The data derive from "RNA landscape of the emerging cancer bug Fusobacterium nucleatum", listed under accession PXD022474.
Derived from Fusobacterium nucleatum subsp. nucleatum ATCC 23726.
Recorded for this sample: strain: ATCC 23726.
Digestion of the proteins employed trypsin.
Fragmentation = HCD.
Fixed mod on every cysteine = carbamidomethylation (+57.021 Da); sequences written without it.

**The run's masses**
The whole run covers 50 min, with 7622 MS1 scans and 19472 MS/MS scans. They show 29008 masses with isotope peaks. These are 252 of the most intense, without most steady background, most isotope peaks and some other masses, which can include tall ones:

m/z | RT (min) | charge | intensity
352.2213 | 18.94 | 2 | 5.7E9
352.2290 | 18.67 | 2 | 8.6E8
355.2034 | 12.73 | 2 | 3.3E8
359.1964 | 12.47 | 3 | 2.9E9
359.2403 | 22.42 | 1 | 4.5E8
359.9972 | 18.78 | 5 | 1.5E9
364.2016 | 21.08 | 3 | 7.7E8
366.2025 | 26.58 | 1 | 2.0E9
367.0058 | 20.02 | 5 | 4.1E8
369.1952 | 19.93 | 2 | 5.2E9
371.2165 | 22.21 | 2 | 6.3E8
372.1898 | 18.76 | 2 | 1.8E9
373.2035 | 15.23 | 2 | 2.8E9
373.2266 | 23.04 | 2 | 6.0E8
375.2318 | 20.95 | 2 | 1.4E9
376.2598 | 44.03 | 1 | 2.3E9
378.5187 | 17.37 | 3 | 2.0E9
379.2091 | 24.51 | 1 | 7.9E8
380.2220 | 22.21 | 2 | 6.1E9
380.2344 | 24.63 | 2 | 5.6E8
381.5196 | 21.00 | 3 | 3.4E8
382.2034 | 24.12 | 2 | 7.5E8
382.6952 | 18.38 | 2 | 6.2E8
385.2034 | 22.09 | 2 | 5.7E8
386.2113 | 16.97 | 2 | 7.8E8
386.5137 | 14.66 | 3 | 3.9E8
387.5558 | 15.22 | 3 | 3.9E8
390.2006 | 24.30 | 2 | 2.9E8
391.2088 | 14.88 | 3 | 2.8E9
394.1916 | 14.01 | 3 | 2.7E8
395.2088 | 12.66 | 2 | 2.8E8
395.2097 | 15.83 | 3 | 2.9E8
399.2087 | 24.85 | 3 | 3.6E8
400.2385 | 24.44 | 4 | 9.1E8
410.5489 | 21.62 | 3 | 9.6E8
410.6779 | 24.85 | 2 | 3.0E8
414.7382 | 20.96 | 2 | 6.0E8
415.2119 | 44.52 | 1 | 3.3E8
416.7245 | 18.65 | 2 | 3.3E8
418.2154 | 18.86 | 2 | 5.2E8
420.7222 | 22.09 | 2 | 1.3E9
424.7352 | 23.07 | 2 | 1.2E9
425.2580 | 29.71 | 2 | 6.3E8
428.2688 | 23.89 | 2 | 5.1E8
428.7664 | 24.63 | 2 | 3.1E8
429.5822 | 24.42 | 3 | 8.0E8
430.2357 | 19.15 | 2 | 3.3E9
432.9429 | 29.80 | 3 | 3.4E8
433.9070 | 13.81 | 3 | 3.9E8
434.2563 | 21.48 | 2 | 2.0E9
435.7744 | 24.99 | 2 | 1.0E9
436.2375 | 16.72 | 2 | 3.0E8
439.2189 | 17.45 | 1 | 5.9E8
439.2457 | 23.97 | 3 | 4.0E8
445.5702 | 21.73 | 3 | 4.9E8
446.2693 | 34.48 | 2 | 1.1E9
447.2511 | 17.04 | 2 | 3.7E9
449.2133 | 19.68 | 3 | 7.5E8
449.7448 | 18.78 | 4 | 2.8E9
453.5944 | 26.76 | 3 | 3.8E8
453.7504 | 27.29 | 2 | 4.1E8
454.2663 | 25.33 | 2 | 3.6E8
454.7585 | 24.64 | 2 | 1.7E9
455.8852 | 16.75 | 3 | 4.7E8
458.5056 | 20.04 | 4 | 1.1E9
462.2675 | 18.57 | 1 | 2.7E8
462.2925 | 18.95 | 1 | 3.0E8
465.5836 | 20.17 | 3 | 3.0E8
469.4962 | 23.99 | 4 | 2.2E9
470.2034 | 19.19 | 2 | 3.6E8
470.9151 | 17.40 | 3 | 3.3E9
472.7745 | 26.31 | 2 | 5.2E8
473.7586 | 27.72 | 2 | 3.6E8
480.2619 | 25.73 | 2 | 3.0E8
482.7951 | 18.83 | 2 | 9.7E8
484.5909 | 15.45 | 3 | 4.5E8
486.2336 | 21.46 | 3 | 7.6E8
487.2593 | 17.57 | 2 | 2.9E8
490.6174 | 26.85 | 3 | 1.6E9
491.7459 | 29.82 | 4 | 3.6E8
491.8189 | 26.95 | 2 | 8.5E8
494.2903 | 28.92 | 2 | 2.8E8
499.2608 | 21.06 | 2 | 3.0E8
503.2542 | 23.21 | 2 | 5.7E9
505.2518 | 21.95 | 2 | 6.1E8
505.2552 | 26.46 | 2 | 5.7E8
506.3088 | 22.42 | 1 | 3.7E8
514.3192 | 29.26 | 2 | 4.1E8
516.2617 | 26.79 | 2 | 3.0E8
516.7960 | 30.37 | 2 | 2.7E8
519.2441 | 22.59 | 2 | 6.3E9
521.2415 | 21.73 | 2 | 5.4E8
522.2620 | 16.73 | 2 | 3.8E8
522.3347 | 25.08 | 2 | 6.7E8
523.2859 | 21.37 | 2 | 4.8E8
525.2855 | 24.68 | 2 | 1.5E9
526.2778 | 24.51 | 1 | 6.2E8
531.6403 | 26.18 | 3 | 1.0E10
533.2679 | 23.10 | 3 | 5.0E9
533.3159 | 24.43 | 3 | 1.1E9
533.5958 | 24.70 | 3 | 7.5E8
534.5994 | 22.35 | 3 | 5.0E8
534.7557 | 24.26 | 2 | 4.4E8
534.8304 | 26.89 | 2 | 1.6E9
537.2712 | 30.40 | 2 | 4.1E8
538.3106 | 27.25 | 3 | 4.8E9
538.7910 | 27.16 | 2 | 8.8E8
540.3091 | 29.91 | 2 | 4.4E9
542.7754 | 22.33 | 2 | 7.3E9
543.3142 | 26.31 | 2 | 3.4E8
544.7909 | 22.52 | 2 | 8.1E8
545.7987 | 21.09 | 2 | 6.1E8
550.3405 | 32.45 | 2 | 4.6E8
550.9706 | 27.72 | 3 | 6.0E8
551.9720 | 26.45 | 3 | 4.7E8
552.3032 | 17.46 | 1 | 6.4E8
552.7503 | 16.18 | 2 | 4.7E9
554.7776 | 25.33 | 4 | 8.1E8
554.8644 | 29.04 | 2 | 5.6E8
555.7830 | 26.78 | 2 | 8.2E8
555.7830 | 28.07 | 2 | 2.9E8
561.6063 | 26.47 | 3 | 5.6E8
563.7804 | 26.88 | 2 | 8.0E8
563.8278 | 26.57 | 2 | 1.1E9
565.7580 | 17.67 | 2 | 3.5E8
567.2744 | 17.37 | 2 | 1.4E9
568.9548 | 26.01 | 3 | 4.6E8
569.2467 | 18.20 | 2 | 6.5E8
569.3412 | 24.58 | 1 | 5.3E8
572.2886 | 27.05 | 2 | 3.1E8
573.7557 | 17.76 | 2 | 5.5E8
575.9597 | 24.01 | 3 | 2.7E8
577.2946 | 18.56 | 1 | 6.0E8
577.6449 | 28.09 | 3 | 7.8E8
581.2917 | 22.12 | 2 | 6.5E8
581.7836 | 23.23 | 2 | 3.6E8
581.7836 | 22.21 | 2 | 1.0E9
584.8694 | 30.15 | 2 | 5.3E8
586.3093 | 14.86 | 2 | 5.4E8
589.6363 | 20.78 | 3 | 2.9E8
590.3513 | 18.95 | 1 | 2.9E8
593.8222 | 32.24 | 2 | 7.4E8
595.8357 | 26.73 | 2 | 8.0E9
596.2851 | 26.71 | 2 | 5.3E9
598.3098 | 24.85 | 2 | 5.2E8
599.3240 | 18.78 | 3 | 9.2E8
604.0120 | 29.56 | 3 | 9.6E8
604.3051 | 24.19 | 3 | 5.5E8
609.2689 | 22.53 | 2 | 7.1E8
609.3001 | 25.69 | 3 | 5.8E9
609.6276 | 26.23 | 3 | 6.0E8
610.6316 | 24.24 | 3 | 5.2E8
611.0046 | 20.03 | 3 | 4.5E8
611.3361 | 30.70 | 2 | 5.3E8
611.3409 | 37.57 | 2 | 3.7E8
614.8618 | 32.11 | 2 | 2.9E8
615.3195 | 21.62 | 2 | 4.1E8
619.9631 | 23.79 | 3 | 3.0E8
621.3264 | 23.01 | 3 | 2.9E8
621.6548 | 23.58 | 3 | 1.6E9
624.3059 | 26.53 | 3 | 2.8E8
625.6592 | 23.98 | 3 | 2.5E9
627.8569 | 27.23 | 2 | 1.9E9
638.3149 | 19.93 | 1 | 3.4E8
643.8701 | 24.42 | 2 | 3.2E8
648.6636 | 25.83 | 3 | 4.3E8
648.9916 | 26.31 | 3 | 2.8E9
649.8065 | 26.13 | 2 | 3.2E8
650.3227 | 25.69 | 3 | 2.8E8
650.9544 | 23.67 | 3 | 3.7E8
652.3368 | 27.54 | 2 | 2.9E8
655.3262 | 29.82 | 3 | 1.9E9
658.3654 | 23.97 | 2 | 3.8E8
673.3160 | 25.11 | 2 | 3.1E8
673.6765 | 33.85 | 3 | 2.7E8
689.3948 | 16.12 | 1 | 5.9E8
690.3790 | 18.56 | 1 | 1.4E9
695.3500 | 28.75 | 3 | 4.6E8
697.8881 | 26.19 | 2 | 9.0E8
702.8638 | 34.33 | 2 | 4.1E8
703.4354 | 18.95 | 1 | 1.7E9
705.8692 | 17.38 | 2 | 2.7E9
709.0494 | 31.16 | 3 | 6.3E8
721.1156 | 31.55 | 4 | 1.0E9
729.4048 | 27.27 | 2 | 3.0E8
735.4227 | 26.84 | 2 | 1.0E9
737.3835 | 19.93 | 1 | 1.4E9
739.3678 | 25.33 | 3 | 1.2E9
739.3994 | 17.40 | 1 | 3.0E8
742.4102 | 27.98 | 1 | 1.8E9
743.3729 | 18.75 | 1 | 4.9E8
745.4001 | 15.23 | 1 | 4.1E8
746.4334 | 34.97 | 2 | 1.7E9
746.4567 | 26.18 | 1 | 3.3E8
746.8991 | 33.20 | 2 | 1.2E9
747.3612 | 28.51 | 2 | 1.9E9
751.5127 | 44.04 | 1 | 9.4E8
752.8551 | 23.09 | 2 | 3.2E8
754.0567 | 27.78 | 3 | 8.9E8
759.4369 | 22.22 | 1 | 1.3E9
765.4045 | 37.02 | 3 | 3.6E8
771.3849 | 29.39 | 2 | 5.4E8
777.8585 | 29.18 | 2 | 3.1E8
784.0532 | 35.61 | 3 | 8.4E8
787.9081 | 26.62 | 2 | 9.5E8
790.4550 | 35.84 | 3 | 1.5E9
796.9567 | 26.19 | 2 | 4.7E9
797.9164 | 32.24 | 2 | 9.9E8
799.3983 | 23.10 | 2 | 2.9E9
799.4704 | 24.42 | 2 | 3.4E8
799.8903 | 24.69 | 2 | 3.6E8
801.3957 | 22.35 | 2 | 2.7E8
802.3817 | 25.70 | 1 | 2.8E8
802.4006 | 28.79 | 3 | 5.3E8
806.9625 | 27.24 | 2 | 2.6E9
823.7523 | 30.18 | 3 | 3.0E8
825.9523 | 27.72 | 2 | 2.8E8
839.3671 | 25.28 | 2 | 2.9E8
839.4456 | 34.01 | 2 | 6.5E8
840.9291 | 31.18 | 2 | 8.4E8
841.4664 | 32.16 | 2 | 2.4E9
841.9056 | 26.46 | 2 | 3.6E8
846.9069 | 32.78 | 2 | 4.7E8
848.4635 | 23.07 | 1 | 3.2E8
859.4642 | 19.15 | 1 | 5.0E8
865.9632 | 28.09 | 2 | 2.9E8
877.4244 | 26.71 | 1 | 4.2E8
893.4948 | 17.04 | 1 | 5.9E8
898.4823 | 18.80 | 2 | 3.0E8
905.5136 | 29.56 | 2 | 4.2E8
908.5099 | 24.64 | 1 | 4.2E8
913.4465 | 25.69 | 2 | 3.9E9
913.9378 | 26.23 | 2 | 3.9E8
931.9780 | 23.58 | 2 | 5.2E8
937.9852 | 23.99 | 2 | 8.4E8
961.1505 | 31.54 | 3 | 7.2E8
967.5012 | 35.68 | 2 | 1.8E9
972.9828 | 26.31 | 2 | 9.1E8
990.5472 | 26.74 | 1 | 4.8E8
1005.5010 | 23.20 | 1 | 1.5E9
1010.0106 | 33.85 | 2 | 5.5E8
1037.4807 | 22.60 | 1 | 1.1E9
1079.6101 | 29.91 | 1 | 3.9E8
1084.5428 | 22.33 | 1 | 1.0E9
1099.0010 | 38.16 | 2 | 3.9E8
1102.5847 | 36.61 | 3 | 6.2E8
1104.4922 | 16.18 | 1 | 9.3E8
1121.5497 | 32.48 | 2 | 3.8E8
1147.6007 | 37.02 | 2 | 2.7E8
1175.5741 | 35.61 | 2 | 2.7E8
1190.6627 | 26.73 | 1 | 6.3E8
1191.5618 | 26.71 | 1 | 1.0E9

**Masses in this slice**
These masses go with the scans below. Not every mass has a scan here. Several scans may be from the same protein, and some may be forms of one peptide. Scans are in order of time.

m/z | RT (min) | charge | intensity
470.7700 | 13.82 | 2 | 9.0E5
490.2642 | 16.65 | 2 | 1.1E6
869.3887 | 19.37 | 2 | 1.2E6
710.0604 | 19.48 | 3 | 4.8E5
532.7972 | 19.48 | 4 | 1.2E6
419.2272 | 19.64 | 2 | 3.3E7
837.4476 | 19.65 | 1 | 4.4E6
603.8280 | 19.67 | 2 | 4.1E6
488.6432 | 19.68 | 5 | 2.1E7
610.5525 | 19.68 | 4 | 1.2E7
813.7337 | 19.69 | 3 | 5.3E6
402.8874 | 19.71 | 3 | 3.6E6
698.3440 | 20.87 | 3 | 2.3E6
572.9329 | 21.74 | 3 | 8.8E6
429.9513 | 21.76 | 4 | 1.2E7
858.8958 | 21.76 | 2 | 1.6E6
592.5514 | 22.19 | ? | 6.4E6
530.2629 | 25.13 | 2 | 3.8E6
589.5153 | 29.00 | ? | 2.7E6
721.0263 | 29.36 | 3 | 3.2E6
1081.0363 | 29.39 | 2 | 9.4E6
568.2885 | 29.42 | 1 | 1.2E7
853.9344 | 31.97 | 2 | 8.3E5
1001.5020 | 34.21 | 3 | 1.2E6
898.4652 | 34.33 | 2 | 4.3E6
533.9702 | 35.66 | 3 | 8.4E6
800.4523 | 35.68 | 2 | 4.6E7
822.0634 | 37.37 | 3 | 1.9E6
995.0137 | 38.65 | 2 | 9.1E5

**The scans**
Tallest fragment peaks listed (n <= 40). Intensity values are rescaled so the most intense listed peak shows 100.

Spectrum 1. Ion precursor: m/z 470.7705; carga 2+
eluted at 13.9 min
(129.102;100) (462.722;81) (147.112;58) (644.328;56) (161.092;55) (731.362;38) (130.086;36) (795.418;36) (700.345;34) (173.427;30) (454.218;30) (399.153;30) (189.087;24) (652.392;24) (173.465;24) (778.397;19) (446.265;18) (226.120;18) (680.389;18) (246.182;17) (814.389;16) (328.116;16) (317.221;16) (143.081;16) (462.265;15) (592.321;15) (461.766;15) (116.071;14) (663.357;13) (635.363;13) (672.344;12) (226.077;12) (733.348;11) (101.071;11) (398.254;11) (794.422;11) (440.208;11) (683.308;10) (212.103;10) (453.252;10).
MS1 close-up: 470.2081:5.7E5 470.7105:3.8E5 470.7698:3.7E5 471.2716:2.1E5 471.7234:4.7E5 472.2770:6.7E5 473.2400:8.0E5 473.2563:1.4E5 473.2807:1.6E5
Fragment matches: {"101.071": "a(1)", "129.102": "y(1)-H2O", "130.086": "y(1)-NH3", "147.112": "y(1)", "398.254": "b(3)", "461.766": "precursor-H2O++", "462.265": "precursor-NH3++", "592.321": "b(5)-NH3", "652.392": "a(6)", "663.357": "b(6)-NH3", "680.389": "b(6)", "794.422": "b(7)"}
Peptide call: QIRPNANK
Estimated confidence: 0.90

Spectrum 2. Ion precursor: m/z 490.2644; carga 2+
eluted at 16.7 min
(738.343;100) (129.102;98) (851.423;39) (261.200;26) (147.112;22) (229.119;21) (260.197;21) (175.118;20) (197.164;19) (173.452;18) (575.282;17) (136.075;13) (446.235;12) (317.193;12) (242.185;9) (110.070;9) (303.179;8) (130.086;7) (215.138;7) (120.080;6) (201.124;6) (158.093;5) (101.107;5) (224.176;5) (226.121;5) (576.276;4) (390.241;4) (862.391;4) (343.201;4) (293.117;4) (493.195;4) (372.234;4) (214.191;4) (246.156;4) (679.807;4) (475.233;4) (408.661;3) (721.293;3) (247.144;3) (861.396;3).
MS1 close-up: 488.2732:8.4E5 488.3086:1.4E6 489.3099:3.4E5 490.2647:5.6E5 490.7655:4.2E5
Fragment matches: {"101.107": "a(1)", "136.075": "Y immonium", "158.093": "y(1)-NH3", "175.118": "y(1)", "214.191": "a(2)", "224.176": "b(2)-H2O", "242.185": "b(2)", "246.156": "y(2)", "317.193": "y(3)", "446.235": "y(4)", "493.195": "int(YEEA)", "575.282": "y(5)", "738.343": "y(6)", "851.423": "y(7)"}
Peptide call: KIYEEAAR
Estimated confidence: 0.99

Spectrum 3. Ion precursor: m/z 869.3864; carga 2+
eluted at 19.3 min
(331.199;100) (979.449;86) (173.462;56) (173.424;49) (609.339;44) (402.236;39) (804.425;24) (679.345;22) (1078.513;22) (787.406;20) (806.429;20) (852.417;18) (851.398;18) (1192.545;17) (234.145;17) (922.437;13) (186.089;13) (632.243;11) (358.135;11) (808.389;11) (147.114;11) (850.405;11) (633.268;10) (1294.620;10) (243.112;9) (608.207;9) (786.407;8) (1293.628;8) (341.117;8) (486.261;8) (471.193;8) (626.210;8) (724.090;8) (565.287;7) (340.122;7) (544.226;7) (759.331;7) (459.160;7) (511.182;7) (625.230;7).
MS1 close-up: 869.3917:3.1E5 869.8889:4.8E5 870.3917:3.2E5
Fragment matches: {"147.114": "y(1)", "186.089": "b(2)", "234.145": "y(2)", "243.112": "b(3)", "331.199": "y(3)", "340.122": "b(4)-H2O", "358.135": "b(4)", "402.236": "y(4)", "565.287": "y(5)", "679.345": "y(7)", "759.331": "b(8)", "808.389": "y(8)", "922.437": "y(9)", "979.449": "y(10)", "1078.513": "y(11)", "1192.545": "y(12)", "1293.628": "y(13)"}
Peptide call: ANGDSTNVGNEGGYAPSK
Estimated confidence: 0.99

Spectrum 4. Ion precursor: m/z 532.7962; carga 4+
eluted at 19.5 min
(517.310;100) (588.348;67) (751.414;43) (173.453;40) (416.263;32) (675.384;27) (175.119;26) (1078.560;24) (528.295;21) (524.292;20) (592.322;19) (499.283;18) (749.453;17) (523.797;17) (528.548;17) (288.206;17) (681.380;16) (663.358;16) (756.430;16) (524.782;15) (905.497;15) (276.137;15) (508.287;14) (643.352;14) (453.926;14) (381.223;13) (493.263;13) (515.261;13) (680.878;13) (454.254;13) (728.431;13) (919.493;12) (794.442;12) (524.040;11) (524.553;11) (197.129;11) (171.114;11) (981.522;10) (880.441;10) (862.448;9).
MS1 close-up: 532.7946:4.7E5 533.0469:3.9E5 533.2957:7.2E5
Fragment matches: {"175.119": "y(1)", "288.206": "y(2)", "381.223": "b(3)-NH3", "416.263": "y(3)", "517.310": "y(4)", "528.295": "precursor-H2O++++", "528.548": "precursor-NH3++++", "588.348": "y(5)", "592.322": "b(5)-NH3", "663.358": "b(6)-NH3", "680.878": "b(12)-NH3++", "681.380": "b(12)-NH3++ iso1", "751.414": "y(6)", "794.442": "b(7)", "862.448": "y(7)-H2O", "905.497": "b(8)-NH3", "1078.560": "y(9)"}
Peptide call: QIRPNANKKPTEYATQLR
Estimated confidence: 0.99

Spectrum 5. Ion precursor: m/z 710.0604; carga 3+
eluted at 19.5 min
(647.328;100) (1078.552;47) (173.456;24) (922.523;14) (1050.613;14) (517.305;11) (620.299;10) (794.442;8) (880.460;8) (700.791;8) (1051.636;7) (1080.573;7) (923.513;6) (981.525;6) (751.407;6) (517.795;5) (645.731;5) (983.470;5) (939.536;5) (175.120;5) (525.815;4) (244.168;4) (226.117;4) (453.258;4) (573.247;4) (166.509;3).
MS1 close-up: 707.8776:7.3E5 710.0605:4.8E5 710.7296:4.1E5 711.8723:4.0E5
The same neutral mass as scan 4, in a different charge state and at about the same time. The peaks in common include that scan's b(7), y(1), y(4), y(6) and y(9).
Fragment matches: {"175.120": "y(1)", "453.258": "b(8)-NH3++", "517.305": "y(4)", "525.815": "b(9)++", "751.407": "y(6)", "794.442": "b(7)", "880.460": "y(7)", "922.523": "b(8)", "1050.613": "b(9)", "1078.552": "y(9)"}
Peptide call: QIRPNANKKPTEYATQLR
Estimated confidence: 0.90

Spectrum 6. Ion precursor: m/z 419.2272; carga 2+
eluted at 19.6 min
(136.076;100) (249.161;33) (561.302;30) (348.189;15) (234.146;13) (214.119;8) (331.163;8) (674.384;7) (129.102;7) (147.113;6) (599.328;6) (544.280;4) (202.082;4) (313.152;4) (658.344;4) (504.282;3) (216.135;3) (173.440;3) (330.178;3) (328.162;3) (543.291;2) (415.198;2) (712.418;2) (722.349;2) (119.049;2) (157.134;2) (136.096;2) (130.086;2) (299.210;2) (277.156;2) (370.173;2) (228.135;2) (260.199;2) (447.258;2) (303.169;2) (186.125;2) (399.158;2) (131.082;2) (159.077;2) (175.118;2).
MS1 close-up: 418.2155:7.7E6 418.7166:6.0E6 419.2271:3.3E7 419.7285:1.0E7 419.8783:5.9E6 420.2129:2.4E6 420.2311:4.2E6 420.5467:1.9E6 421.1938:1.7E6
Fragment matches: {"129.102": "y(1)-H2O", "130.086": "y(1)-NH3", "136.076": "Y immonium", "147.113": "y(1)", "186.125": "int(VN-CO)", "202.082": "int(NS)", "214.119": "int(VN)", "216.135": "y(2)-H2O", "228.135": "int(LGG)", "234.146": "y(2)", "249.161": "a(2)", "277.156": "b(2)", "328.162": "int(GGVN)", "330.178": "y(3)-H2O", "331.163": "y(3)-NH3", "348.189": "y(3)", "447.258": "y(4)", "504.282": "y(5)", "543.291": "y(6)-H2O", "544.280": "y(6)-NH3", "561.302": "y(6)", "674.384": "y(7)"}
Peptide call: YLGGVNSK
Estimated confidence: 0.99

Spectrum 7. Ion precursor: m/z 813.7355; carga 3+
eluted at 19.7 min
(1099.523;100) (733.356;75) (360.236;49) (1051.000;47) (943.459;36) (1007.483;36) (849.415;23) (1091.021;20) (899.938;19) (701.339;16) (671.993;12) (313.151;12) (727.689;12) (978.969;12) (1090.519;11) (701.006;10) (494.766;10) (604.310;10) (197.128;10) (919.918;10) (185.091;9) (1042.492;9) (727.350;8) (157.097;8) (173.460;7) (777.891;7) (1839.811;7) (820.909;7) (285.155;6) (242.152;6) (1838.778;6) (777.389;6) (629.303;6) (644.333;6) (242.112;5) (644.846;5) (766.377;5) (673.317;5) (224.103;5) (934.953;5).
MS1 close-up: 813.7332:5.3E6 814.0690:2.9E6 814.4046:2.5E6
Fragment matches: {"157.097": "int(PS-CO)", "185.091": "int(PS)", "197.128": "int(VP)", "224.103": "int(PSG-H2O)", "242.112": "int(PSG)", "242.152": "b(3)", "313.151": "int(PSGA)", "360.236": "y(3)", "494.766": "y(8)++", "604.310": "y(5)", "644.333": "y(11)++", "733.356": "y(21)+++", "766.377": "y(22)+++", "777.389": "y(13)++", "777.891": "y(13)++ iso1", "820.909": "y(14)++", "849.415": "y(15)++", "899.938": "y(16)++", "934.953": "y(17)-NH3++", "943.459": "y(17)++", "978.969": "y(18)++", "1007.483": "y(19)++", "1042.492": "y(20)-NH3++", "1051.000": "y(20)++", "1090.519": "y(21)-H2O++", "1091.021": "y(21)-NH3++", "1099.523": "y(21)++"}
Peptide call: AAVPSGASTGSHEAVELRDEDKGR
Estimated confidence: 0.99

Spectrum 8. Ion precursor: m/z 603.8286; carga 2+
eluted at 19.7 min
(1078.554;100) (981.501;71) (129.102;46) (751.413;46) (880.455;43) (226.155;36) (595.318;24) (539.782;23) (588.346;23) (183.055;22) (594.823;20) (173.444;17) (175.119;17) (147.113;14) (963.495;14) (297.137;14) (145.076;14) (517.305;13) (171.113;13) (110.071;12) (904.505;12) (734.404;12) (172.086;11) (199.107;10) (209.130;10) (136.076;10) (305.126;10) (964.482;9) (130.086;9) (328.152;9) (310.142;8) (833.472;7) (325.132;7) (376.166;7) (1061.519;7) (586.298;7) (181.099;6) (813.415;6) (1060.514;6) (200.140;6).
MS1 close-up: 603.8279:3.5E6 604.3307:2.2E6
Against scan 4, this peptide measures about 921.51 Da lighter. The peaks in common include that scan's y(1), y(4), y(5), y(6) and y(9).
Fragment matches: {"136.076": "Y immonium", "171.113": "int(PT-CO)", "175.119": "y(1)", "181.099": "int(PT-H2O)", "199.107": "int(PT)", "209.130": "b(2)-NH3", "226.155": "b(2)", "310.142": "int(PTE-H2O)", "328.152": "int(PTE)", "517.305": "y(4)", "539.782": "y(9)++", "588.346": "y(5)", "594.823": "precursor-H2O++", "595.318": "precursor-NH3++", "751.413": "y(6)", "880.455": "y(7)", "963.495": "y(8)-H2O", "964.482": "y(8)-NH3", "981.501": "y(8)", "1061.519": "y(9)-NH3", "1078.554": "y(9)"}
Peptide call: KPTEYATQLR
Estimated confidence: 0.99

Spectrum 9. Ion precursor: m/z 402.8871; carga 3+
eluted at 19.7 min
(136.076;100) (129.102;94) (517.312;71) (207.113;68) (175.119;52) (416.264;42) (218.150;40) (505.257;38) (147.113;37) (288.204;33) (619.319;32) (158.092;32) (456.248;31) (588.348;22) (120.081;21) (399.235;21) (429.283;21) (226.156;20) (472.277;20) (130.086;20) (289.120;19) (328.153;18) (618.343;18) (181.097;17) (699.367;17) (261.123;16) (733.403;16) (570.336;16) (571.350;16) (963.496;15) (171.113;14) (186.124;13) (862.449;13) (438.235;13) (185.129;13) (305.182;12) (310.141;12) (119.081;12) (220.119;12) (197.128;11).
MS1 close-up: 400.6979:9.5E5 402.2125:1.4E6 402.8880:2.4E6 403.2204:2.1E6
The same neutral mass as scan 8, at another charge and at about the same time. Shared peaks include that scan's b(2), y(1), y(4) and y(5).
Fragment matches: {"136.076": "Y immonium", "158.092": "y(1)-NH3", "175.119": "y(1)", "226.156": "b(2)", "288.204": "y(2)", "310.141": "int(PTE-H2O)", "328.153": "int(PTE)", "399.235": "y(3)-NH3", "416.264": "y(3)", "438.235": "b(4)-H2O", "456.248": "b(4)", "517.312": "y(4)", "570.336": "y(5)-H2O", "588.348": "y(5)", "733.403": "y(6)-H2O", "862.449": "y(7)-H2O", "963.496": "y(8)-H2O"}
Peptide call: KPTEYATQLR
Estimated confidence: 0.99

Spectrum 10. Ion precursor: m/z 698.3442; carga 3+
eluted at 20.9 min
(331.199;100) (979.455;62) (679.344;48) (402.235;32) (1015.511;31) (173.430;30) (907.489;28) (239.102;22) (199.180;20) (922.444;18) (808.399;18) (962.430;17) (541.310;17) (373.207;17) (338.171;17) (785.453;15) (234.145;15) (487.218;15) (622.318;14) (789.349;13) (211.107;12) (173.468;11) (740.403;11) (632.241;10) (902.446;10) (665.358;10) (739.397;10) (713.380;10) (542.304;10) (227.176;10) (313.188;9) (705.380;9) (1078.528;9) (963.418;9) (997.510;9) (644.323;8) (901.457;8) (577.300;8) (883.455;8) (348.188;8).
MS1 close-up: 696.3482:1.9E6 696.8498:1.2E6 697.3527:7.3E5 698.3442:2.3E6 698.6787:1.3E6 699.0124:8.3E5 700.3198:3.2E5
Relative to scan 3, this peptide measures about 355.25 Da heavier. Shared peaks include that scan's y(2), y(3), y(4), y(7), y(8), y(9), y(10) and y(11). Shifted by that mass: that scan's b(4) to 713.380 (b(7) here).
Fragment matches: {"199.180": "a(2)", "227.176": "b(2)", "234.145": "y(2)", "313.188": "y(3)-H2O", "331.199": "y(3)", "348.188": "b(7)-H2O++", "402.235": "y(4)", "577.300": "b(12)-H2O++", "622.318": "y(6)", "679.344": "y(7)", "713.380": "b(7)", "808.399": "y(8)", "883.455": "b(9)-H2O", "901.457": "b(9)", "922.444": "y(9)", "962.430": "y(10)-NH3", "979.455": "y(10)", "997.510": "b(10)-H2O", "1015.511": "b(10)", "1078.528": "y(11)"}
Peptide call: ILKAN(deam)GDSTNVGNEGGYAPSK
Estimated confidence: 0.90

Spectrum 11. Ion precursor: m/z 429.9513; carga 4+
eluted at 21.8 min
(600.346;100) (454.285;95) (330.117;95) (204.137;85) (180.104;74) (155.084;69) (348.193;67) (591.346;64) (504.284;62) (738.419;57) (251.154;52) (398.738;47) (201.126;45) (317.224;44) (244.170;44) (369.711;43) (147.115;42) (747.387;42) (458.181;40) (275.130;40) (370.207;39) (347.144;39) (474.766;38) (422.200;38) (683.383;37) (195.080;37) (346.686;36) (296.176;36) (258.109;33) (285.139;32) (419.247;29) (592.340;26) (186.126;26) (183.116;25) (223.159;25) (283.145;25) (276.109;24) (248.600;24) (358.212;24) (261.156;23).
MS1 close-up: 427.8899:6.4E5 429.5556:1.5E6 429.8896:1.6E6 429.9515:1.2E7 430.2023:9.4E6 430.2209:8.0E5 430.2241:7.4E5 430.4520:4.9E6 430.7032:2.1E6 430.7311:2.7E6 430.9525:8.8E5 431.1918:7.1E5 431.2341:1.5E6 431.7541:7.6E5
Fragment matches: {"147.115": "y(1)", "186.126": "y(2)-H2O", "204.137": "y(2)", "296.176": "y(5)++", "317.224": "y(3)", "330.117": "b(3)-H2O", "347.144": "int(AM(ox)Q)", "369.711": "y(6)++", "419.247": "y(7)++", "422.200": "int(FHH)", "454.285": "y(4)", "458.181": "b(4)-H2O", "474.766": "y(8)-H2O++", "591.346": "y(5)", "738.419": "y(6)"}
Peptide call: EAM(ox)QM(ox)GAEVFHHLGK
Estimated confidence: 0.99

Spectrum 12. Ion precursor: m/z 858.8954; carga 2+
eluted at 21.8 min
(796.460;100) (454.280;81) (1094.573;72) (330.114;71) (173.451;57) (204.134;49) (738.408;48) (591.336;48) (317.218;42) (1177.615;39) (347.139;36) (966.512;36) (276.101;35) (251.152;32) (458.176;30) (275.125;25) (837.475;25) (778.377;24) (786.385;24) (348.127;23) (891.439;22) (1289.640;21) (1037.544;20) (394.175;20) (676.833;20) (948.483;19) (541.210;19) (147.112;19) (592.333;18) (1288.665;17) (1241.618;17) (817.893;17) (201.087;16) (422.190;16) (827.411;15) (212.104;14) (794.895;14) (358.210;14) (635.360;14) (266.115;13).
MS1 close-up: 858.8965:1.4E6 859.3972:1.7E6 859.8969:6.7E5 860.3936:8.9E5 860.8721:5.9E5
The same neutral mass as scan 11, in a different charge state and at about the same time. The peaks in common include that scan's y(1), y(2), y(3), y(4), y(5) and y(6).
Fragment matches: {"147.112": "y(1)", "201.087": "b(2)", "204.134": "y(2)", "251.152": "int(HL)", "275.125": "int(HH)", "276.101": "int(M(ox)Q)", "317.218": "y(3)", "330.114": "b(3)-H2O", "347.139": "int(AM(ox)Q)", "348.127": "b(3)", "454.280": "y(4)", "458.176": "b(4)-H2O", "591.336": "y(5)", "676.833": "y(12)-NH3++", "738.408": "y(6)", "837.475": "y(7)", "966.512": "y(8)", "1037.544": "y(9)", "1094.573": "y(10)", "1177.615": "y(11)-CH4SO", "1241.618": "y(11)"}
Peptide call: EAM(ox)QM(ox)GAEVFHHLGK
Estimated confidence: 0.99

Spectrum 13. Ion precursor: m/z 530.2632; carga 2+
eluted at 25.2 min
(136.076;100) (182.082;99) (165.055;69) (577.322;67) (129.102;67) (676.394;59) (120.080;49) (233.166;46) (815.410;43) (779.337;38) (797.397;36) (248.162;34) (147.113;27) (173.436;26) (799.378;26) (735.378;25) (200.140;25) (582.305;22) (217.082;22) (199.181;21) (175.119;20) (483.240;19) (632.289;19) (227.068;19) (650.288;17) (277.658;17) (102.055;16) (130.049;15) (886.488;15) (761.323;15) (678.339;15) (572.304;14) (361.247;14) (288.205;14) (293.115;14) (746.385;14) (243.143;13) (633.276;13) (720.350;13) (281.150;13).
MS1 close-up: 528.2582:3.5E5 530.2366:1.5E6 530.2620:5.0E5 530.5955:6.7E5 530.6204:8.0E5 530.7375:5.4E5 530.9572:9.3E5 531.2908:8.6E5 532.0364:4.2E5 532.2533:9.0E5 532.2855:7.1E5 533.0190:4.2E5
Fragment matches: {"102.055": "E immonium", "120.080": "F immonium", "129.102": "y(1)-H2O", "136.076": "Y immonium", "147.113": "y(1)", "233.166": "a(2)", "572.304": "y(5)-CH4SO", "799.378": "y(6)"}
Peptide call: FIYNVM(ox)EK
Estimated confidence: 0.90

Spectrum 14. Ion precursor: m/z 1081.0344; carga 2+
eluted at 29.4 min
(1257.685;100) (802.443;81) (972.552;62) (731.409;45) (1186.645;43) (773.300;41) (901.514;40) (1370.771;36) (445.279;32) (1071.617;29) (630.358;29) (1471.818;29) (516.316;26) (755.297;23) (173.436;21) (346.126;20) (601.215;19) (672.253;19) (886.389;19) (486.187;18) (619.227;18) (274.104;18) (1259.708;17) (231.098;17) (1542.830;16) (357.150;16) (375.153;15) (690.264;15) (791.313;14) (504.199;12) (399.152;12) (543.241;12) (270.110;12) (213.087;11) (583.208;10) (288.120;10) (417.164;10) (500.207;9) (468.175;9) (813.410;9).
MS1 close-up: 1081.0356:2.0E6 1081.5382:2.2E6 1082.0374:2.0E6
Fragment matches: {"213.087": "int(ET-H2O)", "231.098": "int(ET)", "270.110": "int(GET-H2O)", "274.104": "b(3)", "288.120": "int(GET)", "346.126": "int(TED)", "375.153": "b(4)", "417.164": "int(GETE)", "445.279": "y(4)", "486.187": "b(5)-H2O", "504.199": "b(5)", "516.316": "y(5)", "601.215": "b(6)-H2O", "619.227": "b(6)", "630.358": "y(6)", "672.253": "b(7)-H2O", "690.264": "b(7)", "731.409": "y(7)", "773.300": "b(8)-H2O", "791.313": "b(8)", "802.443": "y(8)", "886.389": "b(9)-H2O", "901.514": "y(9)", "972.552": "y(10)", "1071.617": "y(11)", "1186.645": "y(12)", "1257.685": "y(13)", "1370.771": "y(14)", "1471.818": "y(15)"}
Peptide call: SGETEDATIADVAVATNAGQIK
Estimated confidence: 0.99

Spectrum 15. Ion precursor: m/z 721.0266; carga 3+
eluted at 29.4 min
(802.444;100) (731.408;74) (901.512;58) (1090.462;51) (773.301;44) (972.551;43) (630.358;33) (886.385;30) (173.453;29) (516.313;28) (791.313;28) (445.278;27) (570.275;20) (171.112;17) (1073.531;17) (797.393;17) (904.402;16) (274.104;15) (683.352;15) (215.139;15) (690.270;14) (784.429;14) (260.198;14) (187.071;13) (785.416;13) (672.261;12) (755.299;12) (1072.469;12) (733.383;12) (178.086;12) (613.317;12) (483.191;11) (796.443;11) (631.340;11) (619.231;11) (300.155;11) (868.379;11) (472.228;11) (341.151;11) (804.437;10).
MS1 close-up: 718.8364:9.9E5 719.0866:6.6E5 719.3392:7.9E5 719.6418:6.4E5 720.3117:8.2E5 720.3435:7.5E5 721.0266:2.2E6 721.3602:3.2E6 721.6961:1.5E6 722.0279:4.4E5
The same neutral mass as scan 14, at another charge and at about the same time. The peaks in common include that scan's b(8), y(4), y(5), y(6), y(7), y(8), y(9) and y(10).
Fragment matches: {"171.112": "int(VA)", "187.071": "int(GE)", "215.139": "int(TI)", "260.198": "y(2)", "274.104": "b(3)", "300.155": "int(IAD)", "445.278": "y(4)", "516.313": "y(5)", "619.231": "b(6)", "630.358": "y(6)", "690.270": "b(7)", "731.408": "y(7)", "773.301": "b(8)-H2O", "784.429": "y(8)-H2O", "785.416": "y(8)-NH3", "791.313": "b(8)", "802.444": "y(8)", "886.385": "b(9)-H2O", "901.512": "y(9)", "904.402": "b(9)", "972.551": "y(10)", "1090.462": "b(11)"}
Peptide call: SGETEDATIADVAVATNAGQIK
Estimated confidence: 0.99

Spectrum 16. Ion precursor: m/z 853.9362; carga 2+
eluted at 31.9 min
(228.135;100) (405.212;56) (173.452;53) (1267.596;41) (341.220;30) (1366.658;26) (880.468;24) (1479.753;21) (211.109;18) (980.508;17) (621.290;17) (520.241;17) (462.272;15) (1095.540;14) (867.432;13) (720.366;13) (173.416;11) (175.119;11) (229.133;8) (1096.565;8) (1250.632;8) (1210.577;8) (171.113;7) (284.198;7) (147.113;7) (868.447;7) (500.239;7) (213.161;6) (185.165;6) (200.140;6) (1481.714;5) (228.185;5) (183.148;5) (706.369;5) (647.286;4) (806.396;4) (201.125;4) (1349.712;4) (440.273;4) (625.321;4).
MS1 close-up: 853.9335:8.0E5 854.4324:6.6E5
Fragment matches: {"175.119": "y(1)", "185.165": "int(IV-CO)", "200.140": "a(2)", "201.125": "int(VT)", "211.109": "b(2)-NH3", "213.161": "int(IV)", "228.135": "b(2)", "341.220": "b(3)", "405.212": "y(3)", "520.241": "y(4)", "621.290": "y(5)", "720.366": "y(6)", "867.432": "y(7)", "980.508": "y(8)", "1095.540": "y(9)", "1210.577": "y(10)", "1267.596": "y(11)", "1366.658": "y(12)", "1479.753": "y(13)"}
Peptide call: VQIVGDDLFVTN(deam)TER
Estimated confidence: 0.99

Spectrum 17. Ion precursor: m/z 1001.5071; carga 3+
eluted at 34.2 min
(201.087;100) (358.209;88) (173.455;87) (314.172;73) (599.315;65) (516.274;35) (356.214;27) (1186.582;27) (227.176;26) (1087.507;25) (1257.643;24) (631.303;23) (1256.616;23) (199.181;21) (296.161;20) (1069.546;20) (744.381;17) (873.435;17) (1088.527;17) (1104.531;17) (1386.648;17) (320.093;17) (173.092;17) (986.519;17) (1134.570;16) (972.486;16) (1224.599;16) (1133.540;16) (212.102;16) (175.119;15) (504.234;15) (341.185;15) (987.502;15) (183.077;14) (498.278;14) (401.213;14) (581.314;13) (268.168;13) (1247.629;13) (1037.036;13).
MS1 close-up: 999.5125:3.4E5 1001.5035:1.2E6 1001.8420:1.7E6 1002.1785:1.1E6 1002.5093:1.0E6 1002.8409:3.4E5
Fragment matches: {"173.092": "a(2)", "183.077": "b(2)-H2O", "199.181": "int(LL-CO)", "201.087": "b(2)", "212.102": "int(PN)", "227.176": "int(LL)", "296.161": "b(3)-H2O", "314.172": "b(3)", "320.093": "int(GM(ox)D)", "341.185": "y(3)-NH3", "358.209": "y(3)", "516.274": "y(5)", "631.303": "b(6)", "744.381": "y(7)", "873.435": "y(8)", "986.519": "y(9)", "1037.036": "y(18)++", "1069.546": "y(10)-CH4SO", "1133.540": "y(10)", "1186.582": "y(21)++"}
Peptide call: EALLGM(ox)DALNQVEIDKIM(ox)LELDGTPNK
Estimated confidence: 0.90

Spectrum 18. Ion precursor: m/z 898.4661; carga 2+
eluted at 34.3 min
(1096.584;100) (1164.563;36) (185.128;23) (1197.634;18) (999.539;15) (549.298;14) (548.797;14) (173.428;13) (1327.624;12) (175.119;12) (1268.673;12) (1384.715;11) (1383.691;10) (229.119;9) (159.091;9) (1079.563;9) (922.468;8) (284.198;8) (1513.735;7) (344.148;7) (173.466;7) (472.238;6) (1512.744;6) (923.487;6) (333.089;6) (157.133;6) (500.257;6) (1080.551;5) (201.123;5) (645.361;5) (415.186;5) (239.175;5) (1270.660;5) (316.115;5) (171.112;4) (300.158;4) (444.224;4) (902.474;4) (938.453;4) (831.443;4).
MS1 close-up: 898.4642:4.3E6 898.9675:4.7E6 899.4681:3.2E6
Fragment matches: {"157.133": "a(2)", "159.091": "W immonium", "171.112": "int(AV)", "175.119": "y(1)", "185.128": "b(2)", "201.123": "int(VE-CO)", "229.119": "int(VE)", "284.198": "b(3)", "300.158": "int(AVE)", "316.115": "int(EDA)", "344.148": "int(VED)", "415.186": "int(AVED)", "500.257": "int(AWLE)", "548.797": "y(9)++", "549.298": "y(9)++ iso1", "645.361": "y(5)", "831.443": "y(6)", "902.474": "y(7)", "999.539": "y(8)", "1079.563": "y(9)-NH3", "1096.584": "y(9)", "1197.634": "y(10)", "1268.673": "y(11)", "1383.691": "y(12)", "1512.744": "y(13)", "1513.735": "y(13) iso1"}
Peptide call: LAVEDATPPAWLELDR
Estimated confidence: 0.99

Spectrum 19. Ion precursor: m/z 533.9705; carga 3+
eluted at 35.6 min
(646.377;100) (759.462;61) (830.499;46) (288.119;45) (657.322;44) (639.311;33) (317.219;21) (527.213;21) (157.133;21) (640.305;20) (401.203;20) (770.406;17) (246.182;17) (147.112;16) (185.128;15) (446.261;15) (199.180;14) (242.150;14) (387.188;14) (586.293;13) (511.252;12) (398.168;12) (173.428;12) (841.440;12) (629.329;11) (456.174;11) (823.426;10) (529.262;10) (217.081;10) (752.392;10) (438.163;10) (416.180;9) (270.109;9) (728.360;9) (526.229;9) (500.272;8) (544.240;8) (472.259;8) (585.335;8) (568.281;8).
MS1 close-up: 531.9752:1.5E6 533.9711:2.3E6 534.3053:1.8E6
Fragment matches: {"147.112": "y(1)", "157.133": "int(AL-CO)", "185.128": "int(AL)", "217.081": "int(SE)", "242.150": "b(2)", "246.182": "y(2)", "270.109": "int(GTE-H2O)", "288.119": "int(GTE)", "317.219": "y(3)", "387.188": "int(SEAV)", "401.203": "int(ISEA)", "416.180": "int(QGTE)", "446.261": "y(4)", "511.252": "b(5)-H2O", "529.262": "b(5)", "629.329": "a(7)", "639.311": "b(7)-H2O", "646.377": "y(6)", "657.322": "b(7)", "752.392": "b(8)-H2O", "759.462": "y(7)", "770.406": "b(8)", "823.426": "b(9)-H2O", "830.499": "y(8)", "841.440": "b(9)"}
Peptide call: IQGTEGALALISEAVK
Estimated confidence: 0.99

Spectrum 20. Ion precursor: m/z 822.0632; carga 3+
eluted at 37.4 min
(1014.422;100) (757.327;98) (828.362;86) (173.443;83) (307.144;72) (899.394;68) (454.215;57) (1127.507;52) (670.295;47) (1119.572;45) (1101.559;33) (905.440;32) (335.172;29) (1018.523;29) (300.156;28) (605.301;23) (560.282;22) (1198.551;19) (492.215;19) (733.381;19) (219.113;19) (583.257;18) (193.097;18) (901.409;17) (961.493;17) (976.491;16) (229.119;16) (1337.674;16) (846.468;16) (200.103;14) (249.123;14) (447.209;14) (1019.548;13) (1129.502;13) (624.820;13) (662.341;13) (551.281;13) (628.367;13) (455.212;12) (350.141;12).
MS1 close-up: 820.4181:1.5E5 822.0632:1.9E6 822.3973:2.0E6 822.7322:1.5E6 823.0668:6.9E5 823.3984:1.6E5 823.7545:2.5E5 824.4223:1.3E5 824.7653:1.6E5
Fragment matches: {"200.103": "b(3)", "219.113": "int(FA)", "229.119": "int(DI)", "249.123": "int(TF)", "300.156": "int(ELG)", "307.144": "y(2)", "454.215": "y(3)", "492.215": "b(5)", "551.281": "b(11)-H2O++", "560.282": "b(11)++", "583.257": "y(4)", "605.301": "b(6)", "624.820": "b(12)-H2O++", "670.295": "y(5)", "757.327": "y(6)", "828.362": "y(7)", "899.394": "y(8)", "905.440": "b(9)", "1014.422": "y(9)", "1018.523": "b(10)", "1101.559": "b(11)-H2O", "1119.572": "b(11)", "1127.507": "y(10)", "1198.551": "y(11)", "1337.674": "b(13)"}
Peptide call: AAGYELGKDITFALDAASSEFCK
Estimated confidence: 0.99

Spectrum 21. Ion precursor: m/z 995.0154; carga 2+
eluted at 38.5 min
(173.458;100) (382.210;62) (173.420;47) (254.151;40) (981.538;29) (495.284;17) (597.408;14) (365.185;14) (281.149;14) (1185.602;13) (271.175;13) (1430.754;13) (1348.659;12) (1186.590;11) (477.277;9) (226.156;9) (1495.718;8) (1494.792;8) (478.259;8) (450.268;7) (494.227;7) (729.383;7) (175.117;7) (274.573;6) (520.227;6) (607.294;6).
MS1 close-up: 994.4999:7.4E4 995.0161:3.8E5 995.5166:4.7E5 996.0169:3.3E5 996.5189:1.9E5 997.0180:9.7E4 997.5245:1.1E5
Fragment matches: {"226.156": "a(2)", "254.151": "b(2)", "365.185": "y(3)", "382.210": "b(3)", "477.277": "b(4)-H2O", "478.259": "b(4)-NH3", "494.227": "y(4)", "495.284": "b(4)"}
Peptide call: (+26)-LNQIGSLTETLDAIEM(ox)AK
Estimated confidence: 0.40

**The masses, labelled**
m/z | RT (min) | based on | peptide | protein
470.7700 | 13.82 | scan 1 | QIRPNANK | rpsD
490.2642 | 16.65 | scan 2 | KIYEEAAR | rpsD
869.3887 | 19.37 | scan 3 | ANGDSTNVGNEGGYAPSK | eno
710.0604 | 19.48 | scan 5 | QIRPNANKKPTEYATQLR | rpsD
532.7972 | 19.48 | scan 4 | QIRPNANKKPTEYATQLR | rpsD
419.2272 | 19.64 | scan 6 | YLGGVNSK | eno
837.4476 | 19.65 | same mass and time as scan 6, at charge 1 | YLGGVNSK | eno
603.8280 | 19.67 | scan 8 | KPTEYATQLR | rpsD
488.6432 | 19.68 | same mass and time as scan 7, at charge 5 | AAVPSGASTGSHEAVELRDEDKGR | eno
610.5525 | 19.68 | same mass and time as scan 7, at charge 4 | AAVPSGASTGSHEAVELRDEDKGR | eno
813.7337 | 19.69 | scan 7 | AAVPSGASTGSHEAVELRDEDKGR | eno
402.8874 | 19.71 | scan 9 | KPTEYATQLR | rpsD
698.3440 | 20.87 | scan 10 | ILKAN(deam)GDSTNVGNEGGYAPSK | eno
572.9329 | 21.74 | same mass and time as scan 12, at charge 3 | EAM(ox)QM(ox)GAEVFHHLGK | eno
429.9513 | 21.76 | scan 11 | EAM(ox)QM(ox)GAEVFHHLGK | eno
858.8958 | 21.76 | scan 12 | EAM(ox)QM(ox)GAEVFHHLGK | eno
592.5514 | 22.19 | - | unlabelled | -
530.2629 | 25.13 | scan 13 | FIYNVM(ox)EK | rpsD
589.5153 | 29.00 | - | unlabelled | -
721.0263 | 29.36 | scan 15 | SGETEDATIADVAVATNAGQIK | eno
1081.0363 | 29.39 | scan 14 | SGETEDATIADVAVATNAGQIK | eno
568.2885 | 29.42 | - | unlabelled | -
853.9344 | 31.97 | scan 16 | VQIVGDDLFVTN(deam)TER | eno
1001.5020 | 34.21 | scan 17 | EALLGM(ox)DALNQVEIDKIM(ox)LELDGTPNK | a variant or close relative of eno
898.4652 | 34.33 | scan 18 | LAVEDATPPAWLELDR | rpsD
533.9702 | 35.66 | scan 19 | IQGTEGALALISEAVK | eno
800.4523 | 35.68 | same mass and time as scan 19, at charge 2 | IQGTEGALALISEAVK | eno
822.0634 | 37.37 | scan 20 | AAGYELGKDITFALDAASSEFCK | eno
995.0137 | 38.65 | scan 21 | (+26)-LNQIGSLTETLDAIEM(ox)AK (only a guess) | eno, if the peptide is right

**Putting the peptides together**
- Scans 1, 2, 4, 5, 8, 9, 13 and 18: 6 peptides of Small ribosomal subunit protein uS4 (rpsD, Q8RE43). These scans cover residues 31-48, 55-62, 66-73 and 149-164 of its 195 residues.
- Scans 3, 6, 7, 10, 11, 12, 14, 15, 16, 17, 19 and 20: 10 peptides of Enolase (eno, Q8RI55) or of its close relatives. Scan 21 may belong here too.